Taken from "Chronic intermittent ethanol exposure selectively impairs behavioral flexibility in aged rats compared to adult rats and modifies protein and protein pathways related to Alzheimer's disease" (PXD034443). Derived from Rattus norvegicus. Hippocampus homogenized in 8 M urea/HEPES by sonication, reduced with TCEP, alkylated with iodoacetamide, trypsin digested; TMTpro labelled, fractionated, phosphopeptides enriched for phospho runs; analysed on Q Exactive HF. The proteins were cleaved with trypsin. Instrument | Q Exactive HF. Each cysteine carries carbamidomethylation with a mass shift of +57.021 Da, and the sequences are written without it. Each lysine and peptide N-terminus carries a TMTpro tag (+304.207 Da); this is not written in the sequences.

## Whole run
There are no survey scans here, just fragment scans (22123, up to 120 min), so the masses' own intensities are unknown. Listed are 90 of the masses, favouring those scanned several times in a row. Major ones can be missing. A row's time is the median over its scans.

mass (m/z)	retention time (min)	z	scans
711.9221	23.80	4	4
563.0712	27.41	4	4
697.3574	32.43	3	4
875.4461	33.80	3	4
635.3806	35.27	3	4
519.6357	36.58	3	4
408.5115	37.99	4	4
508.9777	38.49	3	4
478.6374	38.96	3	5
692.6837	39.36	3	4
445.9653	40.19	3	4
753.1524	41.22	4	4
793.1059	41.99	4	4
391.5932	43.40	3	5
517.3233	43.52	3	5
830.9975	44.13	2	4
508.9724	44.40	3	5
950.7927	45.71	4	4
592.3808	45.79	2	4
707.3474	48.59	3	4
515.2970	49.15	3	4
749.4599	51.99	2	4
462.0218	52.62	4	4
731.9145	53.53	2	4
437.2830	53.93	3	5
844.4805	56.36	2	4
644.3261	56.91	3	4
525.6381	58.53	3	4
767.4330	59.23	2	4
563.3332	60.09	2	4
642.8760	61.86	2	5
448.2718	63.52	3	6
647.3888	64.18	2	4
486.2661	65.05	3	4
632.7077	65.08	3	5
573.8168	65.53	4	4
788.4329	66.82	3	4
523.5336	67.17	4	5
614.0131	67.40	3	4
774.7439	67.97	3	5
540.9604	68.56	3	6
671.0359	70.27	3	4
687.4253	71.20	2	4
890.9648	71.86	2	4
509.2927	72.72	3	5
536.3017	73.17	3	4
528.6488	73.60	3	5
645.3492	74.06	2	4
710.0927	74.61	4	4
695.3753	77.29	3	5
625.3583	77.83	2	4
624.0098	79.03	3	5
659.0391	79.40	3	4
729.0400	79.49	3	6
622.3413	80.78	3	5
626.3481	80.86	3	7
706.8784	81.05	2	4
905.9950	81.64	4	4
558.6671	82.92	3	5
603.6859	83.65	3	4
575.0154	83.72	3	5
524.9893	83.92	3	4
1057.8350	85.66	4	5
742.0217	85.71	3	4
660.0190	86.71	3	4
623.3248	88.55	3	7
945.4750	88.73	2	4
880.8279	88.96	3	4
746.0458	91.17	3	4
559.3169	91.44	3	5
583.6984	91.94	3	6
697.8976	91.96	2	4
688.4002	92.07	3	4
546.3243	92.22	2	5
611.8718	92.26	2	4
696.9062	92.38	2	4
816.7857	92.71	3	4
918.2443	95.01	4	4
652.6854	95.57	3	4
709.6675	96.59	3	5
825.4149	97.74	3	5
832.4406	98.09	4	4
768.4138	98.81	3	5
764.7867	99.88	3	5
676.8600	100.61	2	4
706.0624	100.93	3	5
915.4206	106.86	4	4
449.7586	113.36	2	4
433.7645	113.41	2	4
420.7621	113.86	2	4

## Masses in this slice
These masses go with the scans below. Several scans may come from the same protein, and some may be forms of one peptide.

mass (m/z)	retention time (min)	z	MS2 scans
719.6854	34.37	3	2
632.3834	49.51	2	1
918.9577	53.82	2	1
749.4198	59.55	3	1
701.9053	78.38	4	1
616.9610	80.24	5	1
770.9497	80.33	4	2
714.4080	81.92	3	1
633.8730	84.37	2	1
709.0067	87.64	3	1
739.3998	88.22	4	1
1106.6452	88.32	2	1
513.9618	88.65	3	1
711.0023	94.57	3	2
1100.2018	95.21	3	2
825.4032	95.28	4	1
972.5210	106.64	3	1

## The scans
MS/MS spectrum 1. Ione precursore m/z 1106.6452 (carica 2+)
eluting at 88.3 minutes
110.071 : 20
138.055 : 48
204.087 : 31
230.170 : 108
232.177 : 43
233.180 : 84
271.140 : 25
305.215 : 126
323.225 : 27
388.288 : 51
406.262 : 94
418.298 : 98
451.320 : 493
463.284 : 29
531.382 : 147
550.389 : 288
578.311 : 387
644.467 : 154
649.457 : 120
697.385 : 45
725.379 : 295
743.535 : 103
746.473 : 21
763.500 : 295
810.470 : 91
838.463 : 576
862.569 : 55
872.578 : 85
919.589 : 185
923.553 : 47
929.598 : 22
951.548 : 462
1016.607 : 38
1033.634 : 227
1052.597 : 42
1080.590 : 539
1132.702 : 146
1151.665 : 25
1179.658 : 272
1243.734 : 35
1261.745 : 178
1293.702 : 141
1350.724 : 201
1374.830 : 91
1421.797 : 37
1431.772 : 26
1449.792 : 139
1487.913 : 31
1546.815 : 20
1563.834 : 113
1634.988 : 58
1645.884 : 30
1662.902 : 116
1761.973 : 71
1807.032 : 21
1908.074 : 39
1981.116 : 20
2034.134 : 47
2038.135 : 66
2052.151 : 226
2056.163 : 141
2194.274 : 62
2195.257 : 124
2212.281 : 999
ID: TGDFLIEVNGVNVVK (0.99)
Labelled peaks: 271.14 (internal VNG), 305.22 (tag ion), 406.26 (b1), 451.32 (y1), 463.28 (b2), 550.39 (y2), 578.31 (b3), 649.46 (y3), 697.39 (a4), 725.38 (b4), 746.47 (y4-NH3), 763.50 (y4), 810.47 (a5), 838.46 (b5), 862.57 (y5), 919.59 (y6), 923.55 (a6), 951.55 (b6), 1016.61 (y7-NH3), 1033.63 (y7), 1052.60 (a7), 1080.59 (b7), 1132.70 (y8), 1151.67 (a8), 1179.66 (b8), 1243.73 (y9-H2O), 1261.75 (y9), 1293.70 (b9), 1350.72 (b10), 1374.83 (y10), 1421.80 (a11), 1431.77 (b11-H2O), 1449.79 (b11), 1487.91 (y11), 1546.82 (b12-NH3), 1563.83 (b12), 1634.99 (y12), 1645.88 (b13-NH3), 1662.90 (b13), 1761.97 (b14), 1807.03 (y14), 2212.28 (parent)

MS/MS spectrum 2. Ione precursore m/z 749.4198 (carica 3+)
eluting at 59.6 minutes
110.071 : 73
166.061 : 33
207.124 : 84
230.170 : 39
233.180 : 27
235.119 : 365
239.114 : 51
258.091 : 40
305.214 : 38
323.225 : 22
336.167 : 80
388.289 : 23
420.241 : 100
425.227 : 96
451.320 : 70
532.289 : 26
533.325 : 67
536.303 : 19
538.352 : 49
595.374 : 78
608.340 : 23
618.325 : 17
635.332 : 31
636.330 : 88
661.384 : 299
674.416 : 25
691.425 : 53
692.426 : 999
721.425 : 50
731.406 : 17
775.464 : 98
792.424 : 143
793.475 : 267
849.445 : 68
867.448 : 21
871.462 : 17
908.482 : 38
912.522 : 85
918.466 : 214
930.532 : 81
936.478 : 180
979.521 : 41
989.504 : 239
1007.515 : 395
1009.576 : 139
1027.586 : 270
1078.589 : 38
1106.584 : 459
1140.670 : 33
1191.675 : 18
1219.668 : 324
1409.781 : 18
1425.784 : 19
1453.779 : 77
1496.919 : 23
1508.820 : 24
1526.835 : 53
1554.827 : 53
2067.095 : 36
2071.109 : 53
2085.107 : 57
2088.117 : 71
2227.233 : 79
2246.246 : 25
ID: DIQMGSAVLPHTPGSK (0.99)
Labelled peaks: 110.07 (imm. H), 207.12 (internal PH-CO), 235.12 (internal PH), 239.11 (internal HT), 305.21 (tag ion), 336.17 (internal PHT), 420.24 (b1), 451.32 (y1), 533.33 (b2), 538.35 (y2), 595.37 (y3), 661.38 (b3), 674.42 (y4-H2O), 692.43 (y4), 775.46 (y5-H2O), 792.42 (b4), 793.48 (y5), 849.45 (b5), 908.48 (a6), 912.52 (y6-H2O), 918.47 (b6-H2O), 930.53 (y6), 936.48 (b6), 979.52 (a7), 989.50 (b7-H2O), 1007.52 (b7), 1009.58 (y7-H2O), 1027.59 (y7), 1078.59 (a8), 1106.58 (b8), 1140.67 (y8), 1191.68 (a9), 1219.67 (b9), 1425.78 (a11), 1453.78 (b11), 1526.84 (a12), 1554.83 (b12), 2246.25 (parent)

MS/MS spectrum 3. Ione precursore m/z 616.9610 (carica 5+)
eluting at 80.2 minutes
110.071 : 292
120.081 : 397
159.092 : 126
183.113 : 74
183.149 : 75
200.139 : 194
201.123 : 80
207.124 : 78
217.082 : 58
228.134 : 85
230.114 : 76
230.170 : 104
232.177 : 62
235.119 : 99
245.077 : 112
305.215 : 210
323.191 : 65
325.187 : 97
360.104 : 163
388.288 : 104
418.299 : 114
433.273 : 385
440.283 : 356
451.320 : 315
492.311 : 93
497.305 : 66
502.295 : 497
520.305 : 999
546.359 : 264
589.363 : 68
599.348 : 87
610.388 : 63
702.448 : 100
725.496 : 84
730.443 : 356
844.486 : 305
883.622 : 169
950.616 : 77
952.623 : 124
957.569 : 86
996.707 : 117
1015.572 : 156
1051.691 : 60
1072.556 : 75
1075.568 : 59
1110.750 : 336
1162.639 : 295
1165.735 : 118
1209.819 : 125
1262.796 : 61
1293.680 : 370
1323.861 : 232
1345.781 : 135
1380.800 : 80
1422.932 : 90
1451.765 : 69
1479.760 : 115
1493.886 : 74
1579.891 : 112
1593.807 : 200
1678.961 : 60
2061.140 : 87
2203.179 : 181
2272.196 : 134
ID: QSPINIDEDLTQVNVNLKK (0.99)
Labelled peaks: 200.14 (internal IN-CO), 217.08 (internal DE-CO), 228.13 (internal IN), 230.11 (internal TQ), 245.08 (internal DE), 305.22 (tag ion), 325.19 (internal PIN), 360.10 (internal DED), 433.27 (b1), 451.32 (y1), 492.31 (a2), 502.30 (b2-H2O), 520.31 (b2), 589.36 (a3), 599.35 (b3-H2O), 702.45 (a4), 730.44 (b4), 844.49 (b5), 883.62 (y2), 957.57 (b6), 996.71 (y3), 1110.75 (y4), 1209.82 (y5), 1323.86 (y6), 1422.93 (y7)

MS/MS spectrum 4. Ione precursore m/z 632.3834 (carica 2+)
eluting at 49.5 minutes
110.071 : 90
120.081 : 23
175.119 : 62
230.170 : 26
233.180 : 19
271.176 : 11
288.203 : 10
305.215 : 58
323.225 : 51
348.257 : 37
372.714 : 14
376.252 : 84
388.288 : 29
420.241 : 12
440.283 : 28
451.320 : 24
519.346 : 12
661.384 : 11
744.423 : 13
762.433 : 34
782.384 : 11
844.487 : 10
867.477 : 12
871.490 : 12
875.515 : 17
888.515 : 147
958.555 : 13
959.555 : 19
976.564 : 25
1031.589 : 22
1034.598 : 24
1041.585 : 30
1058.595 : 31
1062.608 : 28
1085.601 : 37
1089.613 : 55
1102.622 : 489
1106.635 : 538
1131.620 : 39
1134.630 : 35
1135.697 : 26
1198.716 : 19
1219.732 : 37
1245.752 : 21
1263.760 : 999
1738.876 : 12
ID: APSTTLTLR (0.90)
Labelled peaks: 175.12 (y1), 271.18 (y2-NH3), 288.20 (y2), 305.22 (tag ion), 348.26 (a1), 376.25 (b1), 661.38 (b4), 744.42 (b5-H2O), 762.43 (b5), 871.49 (y8-NH3), 875.52 (b6), 888.52 (y8), 958.56 (b7-H2O), 976.56 (b7), 1263.76 (parent)

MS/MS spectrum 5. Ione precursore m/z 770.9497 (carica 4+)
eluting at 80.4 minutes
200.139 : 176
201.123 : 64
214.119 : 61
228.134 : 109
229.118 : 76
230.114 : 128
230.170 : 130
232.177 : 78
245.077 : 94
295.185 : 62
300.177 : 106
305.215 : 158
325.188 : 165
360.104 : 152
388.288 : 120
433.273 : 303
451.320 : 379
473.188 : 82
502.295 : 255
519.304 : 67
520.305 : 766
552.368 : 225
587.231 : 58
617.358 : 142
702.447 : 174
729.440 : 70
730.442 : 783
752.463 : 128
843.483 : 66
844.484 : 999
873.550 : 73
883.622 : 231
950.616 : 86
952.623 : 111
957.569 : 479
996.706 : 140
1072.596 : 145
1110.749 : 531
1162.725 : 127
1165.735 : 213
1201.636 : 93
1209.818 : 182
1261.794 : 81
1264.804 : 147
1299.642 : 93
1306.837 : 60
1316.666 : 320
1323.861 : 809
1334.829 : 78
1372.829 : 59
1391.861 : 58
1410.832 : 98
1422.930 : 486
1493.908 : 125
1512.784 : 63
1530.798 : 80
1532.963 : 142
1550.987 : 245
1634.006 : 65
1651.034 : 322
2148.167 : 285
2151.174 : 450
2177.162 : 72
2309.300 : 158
The same neutral mass as scan 3, at another charge and at about the same time. Shared peaks include scan 3's b6, y1, y2, y3, y4, y5, y6 and y7.
ID: QSPINIDEDLTQVNVNLKK (0.99)
Labelled peaks: 200.14 (internal IN-CO), 201.12 (internal ID-CO), 214.12 (internal VN), 228.13 (internal IN), 229.12 (internal ID), 230.11 (internal TQ), 245.08 (internal DE), 305.22 (tag ion), 325.19 (internal PIN), 360.10 (internal DED), 433.27 (b1), 451.32 (y1), 473.19 (internal IDED), 502.30 (b2-H2O), 520.31 (b2), 617.36 (b3), 702.45 (a4), 730.44 (b4), 844.48 (b5), 883.62 (y2), 957.57 (b6), 996.71 (y3), 1072.60 (b7), 1110.75 (y4), 1201.64 (b8), 1209.82 (y5), 1299.64 (b9-NH3), 1306.84 (y6-NH3), 1316.67 (b9), 1323.86 (y6), 1422.93 (y7), 1512.78 (b11-H2O), 1530.80 (b11), 1550.99 (y8)

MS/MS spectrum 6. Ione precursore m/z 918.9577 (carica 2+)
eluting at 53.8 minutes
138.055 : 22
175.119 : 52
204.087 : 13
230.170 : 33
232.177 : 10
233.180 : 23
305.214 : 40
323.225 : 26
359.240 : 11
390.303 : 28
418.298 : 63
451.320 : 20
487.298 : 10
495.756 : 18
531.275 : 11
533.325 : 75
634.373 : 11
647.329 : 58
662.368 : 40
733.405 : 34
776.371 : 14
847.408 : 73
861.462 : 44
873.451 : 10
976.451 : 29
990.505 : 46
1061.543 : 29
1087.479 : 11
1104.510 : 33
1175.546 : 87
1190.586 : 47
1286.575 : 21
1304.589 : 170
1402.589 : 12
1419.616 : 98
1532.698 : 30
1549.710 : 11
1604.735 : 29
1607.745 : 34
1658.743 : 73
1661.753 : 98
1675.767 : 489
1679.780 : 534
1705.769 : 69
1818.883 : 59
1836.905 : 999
ID: LDEAQEAECQALR (0.99)
Labelled peaks: 175.12 (y1), 305.21 (tag ion), 359.24 (y3), 390.30 (a1), 418.30 (b1), 487.30 (y4), 533.33 (b2), 634.37 (a3), 647.33 (y5), 662.37 (b3), 733.41 (b4), 776.37 (y6), 847.41 (y7), 861.46 (b5), 976.45 (y8), 990.51 (b6), 1061.54 (b7), 1087.48 (y9-NH3), 1104.51 (y9), 1175.55 (y10), 1190.59 (b8), 1286.58 (y11-H2O), 1304.59 (y11), 1402.59 (y12-NH3), 1419.62 (y12), 1532.70 (b11-NH3), 1549.71 (b11), 1836.91 (parent)

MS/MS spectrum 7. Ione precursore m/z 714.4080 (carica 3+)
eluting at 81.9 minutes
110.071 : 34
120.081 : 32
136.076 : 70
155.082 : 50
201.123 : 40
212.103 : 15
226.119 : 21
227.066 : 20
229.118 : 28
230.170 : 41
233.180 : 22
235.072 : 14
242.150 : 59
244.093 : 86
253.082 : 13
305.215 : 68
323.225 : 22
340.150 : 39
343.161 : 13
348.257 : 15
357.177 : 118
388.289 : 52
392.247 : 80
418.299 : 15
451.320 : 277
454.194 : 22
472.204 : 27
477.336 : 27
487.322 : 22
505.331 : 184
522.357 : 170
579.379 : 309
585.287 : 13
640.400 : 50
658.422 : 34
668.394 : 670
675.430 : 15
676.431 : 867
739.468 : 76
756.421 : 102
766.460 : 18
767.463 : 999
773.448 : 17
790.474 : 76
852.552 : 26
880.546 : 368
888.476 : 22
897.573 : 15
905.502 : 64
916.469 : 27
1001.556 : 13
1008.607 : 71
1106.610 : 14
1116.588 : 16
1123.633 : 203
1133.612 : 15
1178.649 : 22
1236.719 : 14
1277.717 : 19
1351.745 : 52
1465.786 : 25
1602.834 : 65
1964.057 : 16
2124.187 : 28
ID: SIYVLQDLDNPGAK (0.99)
Labelled peaks: 136.08 (imm. Y), 155.08 (internal PG), 201.12 (internal DL-CO), 212.10 (internal NP), 226.12 (internal PGA), 229.12 (internal DL), 242.15 (internal LQ), 244.09 (internal QD), 305.22 (tag ion), 343.16 (internal LDN), 357.18 (internal LQD), 392.25 (b1), 451.32 (y1), 472.20 (internal QDLD), 477.34 (a2), 487.32 (b2-H2O), 505.33 (b2), 522.36 (y2), 579.38 (y3), 640.40 (a3), 658.42 (y4-H2O), 668.39 (b3), 676.43 (y4), 739.47 (a4), 767.46 (b4), 773.45 (y5-NH3), 790.47 (y5), 852.55 (a5), 880.55 (b5), 888.48 (y6-NH3), 905.50 (y6), 1001.56 (y7-NH3), 1008.61 (b6), 1106.61 (b7-NH3), 1116.59 (y8-NH3), 1123.63 (b7), 1133.61 (y8), 1236.72 (b8), 1351.75 (b9), 1465.79 (b10), 1602.83 (b12-NH3)

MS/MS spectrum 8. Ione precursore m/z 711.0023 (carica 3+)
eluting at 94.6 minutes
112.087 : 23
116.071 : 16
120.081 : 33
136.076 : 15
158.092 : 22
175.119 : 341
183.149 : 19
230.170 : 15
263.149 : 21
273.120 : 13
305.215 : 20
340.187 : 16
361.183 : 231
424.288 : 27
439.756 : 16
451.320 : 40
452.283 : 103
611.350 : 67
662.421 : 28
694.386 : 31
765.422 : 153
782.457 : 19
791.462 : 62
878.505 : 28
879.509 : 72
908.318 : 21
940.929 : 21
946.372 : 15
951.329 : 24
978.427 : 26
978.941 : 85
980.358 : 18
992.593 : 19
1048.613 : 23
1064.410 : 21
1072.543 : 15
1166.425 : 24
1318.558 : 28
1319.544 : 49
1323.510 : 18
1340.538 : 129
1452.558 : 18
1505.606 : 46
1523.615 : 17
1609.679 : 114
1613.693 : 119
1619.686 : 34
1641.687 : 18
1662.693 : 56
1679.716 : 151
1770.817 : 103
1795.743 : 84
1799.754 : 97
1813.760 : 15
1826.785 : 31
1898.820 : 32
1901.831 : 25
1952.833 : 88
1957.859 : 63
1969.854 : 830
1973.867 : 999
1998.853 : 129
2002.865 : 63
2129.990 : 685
ID: FPLEMQIYCFDADR and a sodium ion in place of a proton (+21.982 Da), position not fixed by the fragments (0.90)
Labelled peaks: 112.09 (imm. R-NH3), 120.08 (imm. F), 136.08 (imm. Y), 158.09 (y1-NH3), 175.12 (y1), 273.12 (y2-NH3), 305.22 (tag ion), 361.18 (y3), 424.29 (a1), 452.28 (b1), 662.42 (b3), 946.37 (y7), 1072.54 (b6), 1318.56 (y10), 1452.56 (y11-NH3), 1662.69 (y13-NH3), 1679.72 (y13), 1770.82 (b11)

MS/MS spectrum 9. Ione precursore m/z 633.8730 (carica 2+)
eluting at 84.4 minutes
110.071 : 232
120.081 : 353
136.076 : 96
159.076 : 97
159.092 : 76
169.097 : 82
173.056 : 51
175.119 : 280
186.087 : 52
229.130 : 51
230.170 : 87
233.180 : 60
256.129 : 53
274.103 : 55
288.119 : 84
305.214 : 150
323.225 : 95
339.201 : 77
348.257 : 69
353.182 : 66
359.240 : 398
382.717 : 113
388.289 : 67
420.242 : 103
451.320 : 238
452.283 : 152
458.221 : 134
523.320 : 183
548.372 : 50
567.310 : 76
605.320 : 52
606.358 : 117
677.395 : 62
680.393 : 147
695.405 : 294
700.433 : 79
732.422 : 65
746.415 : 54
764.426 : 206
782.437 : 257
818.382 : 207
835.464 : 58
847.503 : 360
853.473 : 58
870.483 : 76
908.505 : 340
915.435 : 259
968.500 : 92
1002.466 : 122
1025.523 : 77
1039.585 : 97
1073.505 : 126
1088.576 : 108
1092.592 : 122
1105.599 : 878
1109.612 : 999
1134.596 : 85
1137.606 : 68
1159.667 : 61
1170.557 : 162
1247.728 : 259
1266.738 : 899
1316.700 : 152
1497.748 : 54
ID: DFLLDIAR (0.98)
Labelled peaks: 120.08 (imm. F), 175.12 (y1), 229.13 (y2-NH3), 305.21 (tag ion), 359.24 (y3), 420.24 (b1), 567.31 (b2), 680.39 (b3), 700.43 (y6), 847.50 (y7), 908.51 (b5), 1266.74 (parent)

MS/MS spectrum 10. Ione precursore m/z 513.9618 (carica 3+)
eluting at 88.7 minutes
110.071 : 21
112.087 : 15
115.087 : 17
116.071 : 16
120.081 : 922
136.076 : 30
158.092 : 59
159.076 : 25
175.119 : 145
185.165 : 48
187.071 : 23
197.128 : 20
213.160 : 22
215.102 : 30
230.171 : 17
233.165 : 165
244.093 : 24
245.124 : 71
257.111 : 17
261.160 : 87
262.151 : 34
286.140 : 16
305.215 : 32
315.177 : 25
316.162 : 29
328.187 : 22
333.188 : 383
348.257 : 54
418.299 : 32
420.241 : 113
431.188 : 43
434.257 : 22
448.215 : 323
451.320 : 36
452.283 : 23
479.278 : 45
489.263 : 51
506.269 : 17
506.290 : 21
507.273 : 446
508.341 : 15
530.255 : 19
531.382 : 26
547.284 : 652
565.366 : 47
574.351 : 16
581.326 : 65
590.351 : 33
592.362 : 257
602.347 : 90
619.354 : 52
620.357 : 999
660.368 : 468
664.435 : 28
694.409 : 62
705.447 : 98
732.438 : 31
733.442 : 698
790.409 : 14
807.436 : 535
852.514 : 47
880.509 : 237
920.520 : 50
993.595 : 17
ID: DSLIFLVDASR (0.99)
Labelled peaks: 112.09 (imm. R-NH3), 120.08 (imm. F), 158.09 (y1-NH3), 159.08 (internal AS), 175.12 (y1), 185.17 (internal LV-CO), 187.07 (internal DA), 213.16 (internal LV), 215.10 (internal VD), 233.17 (internal IF-CO), 245.12 (y2-NH3), 261.16 (internal IF), 262.15 (y2), 286.14 (internal VDA), 305.22 (tag ion), 315.18 (y3-H2O), 316.16 (y3-NH3), 328.19 (internal LVD), 333.19 (y3), 420.24 (b1), 431.19 (y4-NH3), 448.22 (y4), 479.28 (a2), 489.26 (b2-H2O), 507.27 (b2), 530.26 (y5-NH3), 547.28 (y5), 592.36 (a3), 602.35 (b3-H2O), 620.36 (b3), 660.37 (y6), 705.45 (a4), 733.44 (b4), 790.41 (y7-NH3), 807.44 (y7), 852.51 (a5), 880.51 (b5), 920.52 (y8), 993.60 (b6)

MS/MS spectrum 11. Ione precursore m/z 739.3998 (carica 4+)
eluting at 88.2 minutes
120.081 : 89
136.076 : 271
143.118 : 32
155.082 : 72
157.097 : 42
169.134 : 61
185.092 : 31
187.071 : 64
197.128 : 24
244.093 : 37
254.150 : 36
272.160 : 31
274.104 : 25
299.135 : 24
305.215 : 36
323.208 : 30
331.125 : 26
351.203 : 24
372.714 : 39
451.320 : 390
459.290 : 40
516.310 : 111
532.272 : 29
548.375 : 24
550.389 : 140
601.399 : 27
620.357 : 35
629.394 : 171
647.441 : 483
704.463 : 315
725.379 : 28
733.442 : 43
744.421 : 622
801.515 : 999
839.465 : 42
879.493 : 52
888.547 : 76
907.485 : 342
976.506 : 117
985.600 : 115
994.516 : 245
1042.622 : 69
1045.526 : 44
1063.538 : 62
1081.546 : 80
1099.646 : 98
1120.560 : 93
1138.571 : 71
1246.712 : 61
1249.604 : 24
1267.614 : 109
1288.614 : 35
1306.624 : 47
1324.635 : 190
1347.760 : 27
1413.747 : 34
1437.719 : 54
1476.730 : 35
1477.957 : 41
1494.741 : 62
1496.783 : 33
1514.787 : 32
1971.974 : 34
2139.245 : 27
ID: PGGLDYSSGEGLGLTFGGPSPGPVK (0.98)
Labelled peaks: 120.08 (imm. F), 136.08 (imm. Y), 155.08 (internal GP), 157.10 (internal PS-CO), 169.13 (internal PV-CO), 185.09 (internal PS), 187.07 (internal GE), 197.13 (internal PV), 244.09 (internal GEG), 254.15 (internal GPV), 272.16 (internal GLT), 274.10 (internal SGE), 299.14 (internal GGPS), 305.22 (tag ion), 331.13 (internal SGEG), 351.20 (internal PGPV), 451.32 (y1), 459.29 (b2), 516.31 (b3), 550.39 (y2), 601.40 (a4), 629.39 (b4), 647.44 (y3), 704.46 (y4), 744.42 (b5), 801.52 (y5), 879.49 (a6), 888.55 (y6), 907.49 (b6), 976.51 (b7-H2O), 985.60 (y7), 994.52 (b7), 1042.62 (y8), 1063.54 (b8-H2O), 1081.55 (b8), 1099.65 (y9), 1120.56 (b9-H2O), 1138.57 (b9), 1246.71 (y10), 1249.60 (b10-H2O), 1267.61 (b10), 1306.62 (b11-H2O), 1324.64 (b11), 1347.76 (y11), 1437.72 (b12), 1476.73 (b13-H2O), 1494.74 (b13)

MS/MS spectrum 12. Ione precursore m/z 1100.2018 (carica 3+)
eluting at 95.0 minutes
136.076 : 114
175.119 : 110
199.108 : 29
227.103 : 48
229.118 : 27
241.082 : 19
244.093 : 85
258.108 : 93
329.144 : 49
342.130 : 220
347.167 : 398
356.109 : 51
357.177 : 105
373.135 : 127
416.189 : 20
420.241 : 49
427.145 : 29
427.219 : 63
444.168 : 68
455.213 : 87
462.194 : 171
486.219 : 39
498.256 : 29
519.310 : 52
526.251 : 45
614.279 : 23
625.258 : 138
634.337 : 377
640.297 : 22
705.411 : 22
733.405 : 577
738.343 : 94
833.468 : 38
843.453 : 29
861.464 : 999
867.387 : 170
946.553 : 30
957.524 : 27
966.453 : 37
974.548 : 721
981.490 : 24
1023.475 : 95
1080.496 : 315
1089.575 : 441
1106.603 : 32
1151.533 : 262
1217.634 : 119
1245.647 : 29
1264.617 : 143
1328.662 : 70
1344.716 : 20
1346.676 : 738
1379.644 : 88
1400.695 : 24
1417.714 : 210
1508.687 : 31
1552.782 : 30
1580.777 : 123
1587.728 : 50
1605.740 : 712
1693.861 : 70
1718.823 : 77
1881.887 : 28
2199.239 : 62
ID: DVDVQIDQEAYLPEDIAGGVEIYN[+0.9840]GDR (0.99)
Labelled peaks: 136.08 (imm. Y), 175.12 (y1), 199.11 (internal PE-CO), 227.10 (internal PE), 229.12 (internal ID), 244.09 (internal DQ), 258.11 (internal QE), 329.14 (internal QEA), 342.13 (internal PED), 347.17 (y3), 357.18 (internal QID), 373.14 (internal DQE), 420.24 (b1), 455.21 (internal LPED), 462.19 (y4), 486.22 (internal IDQE), 519.31 (b2), 526.25 (internal PEDIA), 625.26 (y5), 634.34 (b3), 705.41 (a4), 733.41 (b4), 738.34 (y6), 833.47 (a5), 843.45 (b5-H2O), 861.46 (b5), 867.39 (y7), 946.55 (a6), 957.52 (b6-NH3), 966.45 (y8), 974.55 (b6), 1023.48 (y9), 1080.50 (y10), 1089.58 (b7), 1151.53 (y11), 1217.63 (b8), 1264.62 (y12), 1328.66 (b9-H2O), 1346.68 (b9), 1379.64 (y13), 1400.70 (b10-NH3), 1417.71 (b10), 1508.69 (y14), 1552.78 (a11), 1580.78 (b11), 1587.73 (y15-H2O), 1605.74 (y15), 1693.86 (b12), 1718.82 (y16), 1881.89 (y17)

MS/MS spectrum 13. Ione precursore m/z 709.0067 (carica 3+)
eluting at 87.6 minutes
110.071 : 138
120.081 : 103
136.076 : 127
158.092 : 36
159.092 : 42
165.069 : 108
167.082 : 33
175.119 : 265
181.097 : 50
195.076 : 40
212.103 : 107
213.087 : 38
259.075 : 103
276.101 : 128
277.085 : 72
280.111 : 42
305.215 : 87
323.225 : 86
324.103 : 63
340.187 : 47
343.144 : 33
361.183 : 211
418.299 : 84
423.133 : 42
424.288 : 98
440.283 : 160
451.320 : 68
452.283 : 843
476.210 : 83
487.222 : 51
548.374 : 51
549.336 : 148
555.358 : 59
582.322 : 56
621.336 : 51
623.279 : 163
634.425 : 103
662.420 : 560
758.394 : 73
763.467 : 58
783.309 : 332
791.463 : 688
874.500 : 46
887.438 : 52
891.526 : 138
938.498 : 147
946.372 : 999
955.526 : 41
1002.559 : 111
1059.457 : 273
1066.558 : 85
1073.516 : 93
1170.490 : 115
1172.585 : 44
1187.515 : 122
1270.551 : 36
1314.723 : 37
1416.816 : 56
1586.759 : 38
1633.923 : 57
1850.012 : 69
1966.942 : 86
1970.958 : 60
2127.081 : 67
Compared with scan 8, the neutral mass is about 5.99 Da lighter. The peaks in common include scan 8's b1, b3, y1, y3 and y7. Moved by the same mass: scan 8's b6 to 1066.56.
ID: FPLEM[+15.9949]QIYCFDADR (0.99)
Labelled peaks: 120.08 (imm. F), 136.08 (imm. Y), 158.09 (y1-NH3), 175.12 (y1), 181.10 (y3++), 259.08 (internal EM[+15.9949]-H2O), 276.10 (internal M[+15.9949]Q), 277.09 (internal EM[+15.9949]), 305.22 (tag ion), 324.10 (internal YC), 340.19 (internal PLE), 361.18 (y3), 423.13 (internal CFD), 424.29 (a1), 452.28 (b1), 476.21 (y4), 487.22 (internal PLEM[+15.9949]), 549.34 (b2), 623.28 (y5), 634.43 (a3), 662.42 (b3), 763.47 (a4), 783.31 (y6), 791.46 (b4), 874.50 (b5-CH4SO), 938.50 (b5), 946.37 (y7), 1002.56 (b6-CH4SO), 1059.46 (y8), 1066.56 (b6), 1170.49 (y9-NH3), 1187.52 (y9), 1270.55 (y10-CH4SO)

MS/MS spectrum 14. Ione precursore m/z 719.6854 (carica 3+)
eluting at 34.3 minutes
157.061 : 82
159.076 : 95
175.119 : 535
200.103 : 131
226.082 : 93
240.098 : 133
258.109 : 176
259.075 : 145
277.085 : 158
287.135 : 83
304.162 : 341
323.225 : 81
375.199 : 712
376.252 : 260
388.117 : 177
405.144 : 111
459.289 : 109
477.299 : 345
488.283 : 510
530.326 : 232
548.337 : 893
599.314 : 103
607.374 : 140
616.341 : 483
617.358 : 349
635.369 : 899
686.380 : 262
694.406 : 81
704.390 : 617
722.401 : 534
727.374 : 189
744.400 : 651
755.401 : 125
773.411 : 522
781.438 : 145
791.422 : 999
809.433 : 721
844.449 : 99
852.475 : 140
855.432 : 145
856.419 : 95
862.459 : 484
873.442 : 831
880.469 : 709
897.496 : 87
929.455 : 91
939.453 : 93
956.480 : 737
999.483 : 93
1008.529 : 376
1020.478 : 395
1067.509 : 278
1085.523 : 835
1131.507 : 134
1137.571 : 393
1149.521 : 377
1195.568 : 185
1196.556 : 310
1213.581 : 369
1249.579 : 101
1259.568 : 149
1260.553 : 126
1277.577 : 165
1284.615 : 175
ID: ATASSSAQEM[+15.9949]EQQLAER (0.99)
Labelled peaks: 159.08 (internal AS), 175.12 (y1), 200.10 (internal AQ), 240.10 (internal QE-H2O), 258.11 (internal QE), 259.08 (internal EM[+15.9949]-H2O), 277.09 (internal EM[+15.9949]), 287.14 (y2-NH3), 304.16 (y2), 375.20 (y3), 376.25 (b1), 405.14 (internal QEM[+15.9949]), 459.29 (b2-H2O), 477.30 (b2), 488.28 (y4), 530.33 (b3-H2O), 548.34 (b3), 599.31 (y5-NH3), 607.37 (a4), 616.34 (y5), 617.36 (b4-H2O), 635.37 (b4), 694.41 (a5), 704.39 (b5-H2O), 722.40 (b5), 727.37 (y6-NH3), 744.40 (y6), 781.44 (a6), 791.42 (b6-H2O), 809.43 (b6), 852.48 (a7), 855.43 (y7-H2O), 856.42 (y7-NH3), 862.46 (b7-H2O), 873.44 (y7), 880.47 (b7), 956.48 (y8-CH4SO), 1008.53 (b8), 1020.48 (y8), 1085.52 (y9-CH4SO), 1131.51 (y9-H2O), 1137.57 (b9), 1149.52 (y9), 1213.58 (y10-CH4SO), 1259.57 (y10-H2O), 1260.55 (y10-NH3), 1277.58 (y10), 1284.62 (b10)

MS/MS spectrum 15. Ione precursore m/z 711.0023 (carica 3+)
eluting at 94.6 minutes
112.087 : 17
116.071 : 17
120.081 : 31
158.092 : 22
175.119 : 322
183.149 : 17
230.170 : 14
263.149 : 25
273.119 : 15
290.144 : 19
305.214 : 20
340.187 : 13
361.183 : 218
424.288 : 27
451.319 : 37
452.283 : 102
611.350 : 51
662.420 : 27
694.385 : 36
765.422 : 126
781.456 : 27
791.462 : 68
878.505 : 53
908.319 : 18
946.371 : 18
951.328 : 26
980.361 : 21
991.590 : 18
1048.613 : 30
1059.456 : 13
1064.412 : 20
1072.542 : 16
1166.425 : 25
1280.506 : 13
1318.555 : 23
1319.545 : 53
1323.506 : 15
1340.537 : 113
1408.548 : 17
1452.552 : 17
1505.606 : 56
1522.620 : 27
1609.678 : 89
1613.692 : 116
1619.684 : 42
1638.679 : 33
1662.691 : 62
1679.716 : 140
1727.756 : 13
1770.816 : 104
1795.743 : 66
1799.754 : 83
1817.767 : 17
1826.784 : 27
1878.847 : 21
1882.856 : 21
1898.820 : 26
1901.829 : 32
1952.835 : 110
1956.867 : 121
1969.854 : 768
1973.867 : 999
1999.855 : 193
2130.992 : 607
Same precursor as scan 8 and at about the same time. The peaks in common include scan 8's b3, b6, b11, y1, y3, y7, y10 and y13.
ID: FPLEMQIYCFDADR with a sodium ion in place of a proton (+21.982 Da); the site is not settled (0.90)
Labelled peaks: 112.09 (imm. R-NH3), 120.08 (imm. F), 158.09 (y1-NH3), 175.12 (y1), 273.12 (y2-NH3), 290.14 (y2), 305.21 (tag ion), 361.18 (y3), 424.29 (a1), 452.28 (b1), 662.42 (b3), 946.37 (y7), 1059.46 (y8), 1072.54 (b6), 1318.56 (y10), 1452.55 (y11-NH3), 1662.69 (y13-NH3), 1679.72 (y13), 1770.82 (b11), 1956.87 (b13), 2130.99 (parent)

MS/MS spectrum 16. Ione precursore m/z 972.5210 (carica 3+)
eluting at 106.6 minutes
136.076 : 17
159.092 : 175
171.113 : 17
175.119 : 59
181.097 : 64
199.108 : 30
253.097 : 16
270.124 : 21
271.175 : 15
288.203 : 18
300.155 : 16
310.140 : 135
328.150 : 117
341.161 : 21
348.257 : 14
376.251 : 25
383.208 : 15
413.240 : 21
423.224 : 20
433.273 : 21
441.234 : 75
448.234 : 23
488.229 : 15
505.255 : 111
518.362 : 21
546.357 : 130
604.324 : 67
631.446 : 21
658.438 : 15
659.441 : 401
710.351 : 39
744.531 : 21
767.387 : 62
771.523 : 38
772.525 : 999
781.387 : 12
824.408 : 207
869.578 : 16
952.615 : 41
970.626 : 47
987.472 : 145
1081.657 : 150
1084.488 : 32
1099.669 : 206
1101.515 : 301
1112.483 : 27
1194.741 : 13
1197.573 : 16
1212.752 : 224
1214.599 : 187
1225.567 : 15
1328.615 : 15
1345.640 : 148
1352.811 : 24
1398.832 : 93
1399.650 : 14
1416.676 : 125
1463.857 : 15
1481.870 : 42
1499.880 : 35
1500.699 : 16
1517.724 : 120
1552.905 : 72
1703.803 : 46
ID: AGLILPTELWTAMLNYGYVGCIR (0.99)
Labelled peaks: 136.08 (imm. Y), 159.09 (imm. W), 171.11 (internal GL), 175.12 (y1), 181.10 (internal PT-H2O), 199.11 (internal PT), 271.18 (y2-NH3), 288.20 (y2), 310.14 (internal PTE-H2O), 328.15 (internal PTE), 348.26 (a1), 376.25 (b1), 433.27 (b2), 441.23 (internal LPTE), 448.23 (y3), 488.23 (y4-NH3), 505.26 (y4), 518.36 (a3), 546.36 (b3), 604.32 (y5), 631.45 (a4), 659.44 (b4), 744.53 (a5), 767.39 (y6), 772.53 (b5), 824.41 (y7), 869.58 (b6), 952.62 (b7-H2O), 970.63 (b7), 987.47 (y8), 1081.66 (b8-H2O), 1084.49 (y9-NH3), 1099.67 (b8), 1101.52 (y9), 1194.74 (b9-H2O), 1197.57 (y10-NH3), 1212.75 (b9), 1214.60 (y10), 1328.62 (y11-NH3), 1345.64 (y11), 1398.83 (b10), 1399.65 (y12-NH3), 1416.68 (y12), 1481.87 (b11-H2O), 1499.88 (b11), 1500.70 (y13-NH3), 1517.72 (y13), 1552.91 (b12-H2O), 1703.80 (y14)

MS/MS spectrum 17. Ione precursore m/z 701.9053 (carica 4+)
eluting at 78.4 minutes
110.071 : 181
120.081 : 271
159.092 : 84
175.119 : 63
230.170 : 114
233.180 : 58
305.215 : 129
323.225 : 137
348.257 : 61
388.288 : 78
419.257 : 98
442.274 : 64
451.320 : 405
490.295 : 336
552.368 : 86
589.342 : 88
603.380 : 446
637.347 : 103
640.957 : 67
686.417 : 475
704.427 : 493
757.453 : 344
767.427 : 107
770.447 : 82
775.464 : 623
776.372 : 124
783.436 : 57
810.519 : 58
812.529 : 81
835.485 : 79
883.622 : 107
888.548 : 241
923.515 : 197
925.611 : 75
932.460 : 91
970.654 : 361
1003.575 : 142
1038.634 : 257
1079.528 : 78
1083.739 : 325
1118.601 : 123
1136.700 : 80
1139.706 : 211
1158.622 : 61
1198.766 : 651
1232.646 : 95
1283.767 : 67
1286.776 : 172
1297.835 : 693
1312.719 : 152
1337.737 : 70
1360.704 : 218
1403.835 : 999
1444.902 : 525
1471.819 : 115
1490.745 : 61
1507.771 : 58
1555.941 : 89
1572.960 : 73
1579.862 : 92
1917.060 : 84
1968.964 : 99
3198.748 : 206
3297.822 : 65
ID: NALTALDDNQFVDISKK (0.99)
Labelled peaks: 120.08 (imm. F), 305.22 (tag ion), 419.26 (b1), 451.32 (y1), 490.30 (b2), 603.38 (b3), 686.42 (b4-H2O), 704.43 (b4), 757.45 (b5-H2O), 775.46 (b5), 835.49 (y9-NH3++), 883.62 (y2), 888.55 (b6), 970.65 (y3), 1003.58 (b7), 1083.74 (y4), 1118.60 (b8), 1198.77 (y5), 1232.65 (b9), 1297.84 (y6), 1360.70 (b10), 1444.90 (y7), 1490.75 (b11-NH3), 1507.77 (b11), 1555.94 (y8-NH3), 1572.96 (y8), 1917.06 (y11)

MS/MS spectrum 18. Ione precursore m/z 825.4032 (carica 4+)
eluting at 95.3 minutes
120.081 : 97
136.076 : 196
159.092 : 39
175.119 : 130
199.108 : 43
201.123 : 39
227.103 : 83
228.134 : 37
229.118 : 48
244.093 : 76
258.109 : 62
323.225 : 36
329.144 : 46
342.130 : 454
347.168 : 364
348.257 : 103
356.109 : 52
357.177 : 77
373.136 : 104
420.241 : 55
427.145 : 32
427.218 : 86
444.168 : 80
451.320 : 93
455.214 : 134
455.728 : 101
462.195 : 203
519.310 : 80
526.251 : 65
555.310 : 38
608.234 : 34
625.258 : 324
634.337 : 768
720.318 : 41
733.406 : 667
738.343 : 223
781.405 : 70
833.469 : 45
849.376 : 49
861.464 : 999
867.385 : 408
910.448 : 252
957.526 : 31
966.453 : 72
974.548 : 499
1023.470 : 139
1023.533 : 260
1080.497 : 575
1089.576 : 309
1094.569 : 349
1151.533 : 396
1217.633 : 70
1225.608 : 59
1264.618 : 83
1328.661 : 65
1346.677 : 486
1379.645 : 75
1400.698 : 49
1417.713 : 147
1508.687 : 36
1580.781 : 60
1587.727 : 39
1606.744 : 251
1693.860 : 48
The same neutral mass as scan 12, at another charge and at about the same time. Shared peaks include scan 12's y7, y8, y9, y10, y11, y12, y13 and y14.
ID: DVDVQIDQEAYLPEDIAGGVEIYN[+0.9840]GDR (0.99)
Labelled peaks: 136.08 (imm. Y), 175.12 (y1), 199.11 (internal PE-CO), 201.12 (internal ID-CO), 227.10 (internal PE), 228.13 (internal VQ), 229.12 (internal ID), 244.09 (internal DQ), 258.11 (internal QE), 329.14 (internal QEA), 342.13 (internal PED), 347.17 (y3), 357.18 (internal QID), 373.14 (internal DQE), 420.24 (b1), 455.21 (internal LPED), 462.20 (y4), 519.31 (b2), 526.25 (internal PEDIA), 608.23 (y5-NH3), 625.26 (y5), 634.34 (b3), 733.41 (b4), 738.34 (y6), 833.47 (a5), 849.38 (y7-H2O), 861.46 (b5), 867.39 (y7), 957.53 (b6-NH3), 966.45 (y8), 974.55 (b6), 1023.47 (y9), 1080.50 (y10), 1089.58 (b7), 1151.53 (y11), 1217.63 (b8), 1264.62 (y12), 1328.66 (b9-H2O), 1346.68 (b9), 1379.65 (y13), 1400.70 (b10-NH3), 1417.71 (b10), 1508.69 (y14), 1580.78 (b11), 1587.73 (y15-H2O), 1693.86 (b12)

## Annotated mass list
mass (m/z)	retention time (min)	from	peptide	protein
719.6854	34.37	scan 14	ATASSSAQEM[+15.9949]EQQLAER	Cops7b
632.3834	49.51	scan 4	APSTTLTLR	Shank3
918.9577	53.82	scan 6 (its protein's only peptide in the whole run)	LDEAQEAECQALR	Taok3 (rests on one peptide)
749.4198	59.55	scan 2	DIQMGSAVLPHTPGSK	Ptprz1
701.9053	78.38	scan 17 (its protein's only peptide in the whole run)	NALTALDDNQFVDISKK	Ctnna3 (rests on one peptide)
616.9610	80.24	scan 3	QSPINIDEDLTQVNVNLKK	Ptprz1
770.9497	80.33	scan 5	QSPINIDEDLTQVNVNLKK	Ptprz1
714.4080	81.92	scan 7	SIYVLQDLDNPGAK	G22p1
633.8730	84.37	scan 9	DFLLDIAR	Taf9b (or a close relative)
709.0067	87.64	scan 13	FPLEM[+15.9949]QIYCFDADR	Ptprz1
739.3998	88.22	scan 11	PGGLDYSSGEGLGLTFGGPSPGPVK	Shank3
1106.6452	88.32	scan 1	TGDFLIEVNGVNVVK	Shank3
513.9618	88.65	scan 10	DSLIFLVDASR	G22p1
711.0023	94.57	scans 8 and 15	FPLEMQIYCFDADR, carrying a sodium ion in place of a proton (+21.982 Da) at an undetermined site	Ptprz1
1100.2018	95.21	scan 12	DVDVQIDQEAYLPEDIAGGVEIYN[+0.9840]GDR	a variant or close relative of Atp6v1e1
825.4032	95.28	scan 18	DVDVQIDQEAYLPEDIAGGVEIYN[+0.9840]GDR	a variant or close relative of Atp6v1e1
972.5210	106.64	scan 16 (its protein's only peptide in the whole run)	AGLILPTELWTAMLNYGYVGCIR	Nrxn3 (rests on one peptide)

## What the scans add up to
- Scans 1, 4 and 11: 3 peptides of SH3 and multiple ankyrin repeat domains protein 3 (Shank3, Q9JLU4). These scans cover residues 625-639, 683-691 and 994-1018 of its 1740 residues.
- Scans 2, 3, 5, 8, 13 and 15: 3 peptides of Receptor-type tyrosine-protein phosphatase zeta (Ptprz1, Q62656). These scans cover residues 61-79, 149-162 and 1524-1539 of its 2316 residues.
- Scans 7 and 10: 2 peptides of X-ray repair cross-complementing protein 6 (G22p1, Q8VIB1). These scans cover residues 34-44 and 99-112 of its 609 residues.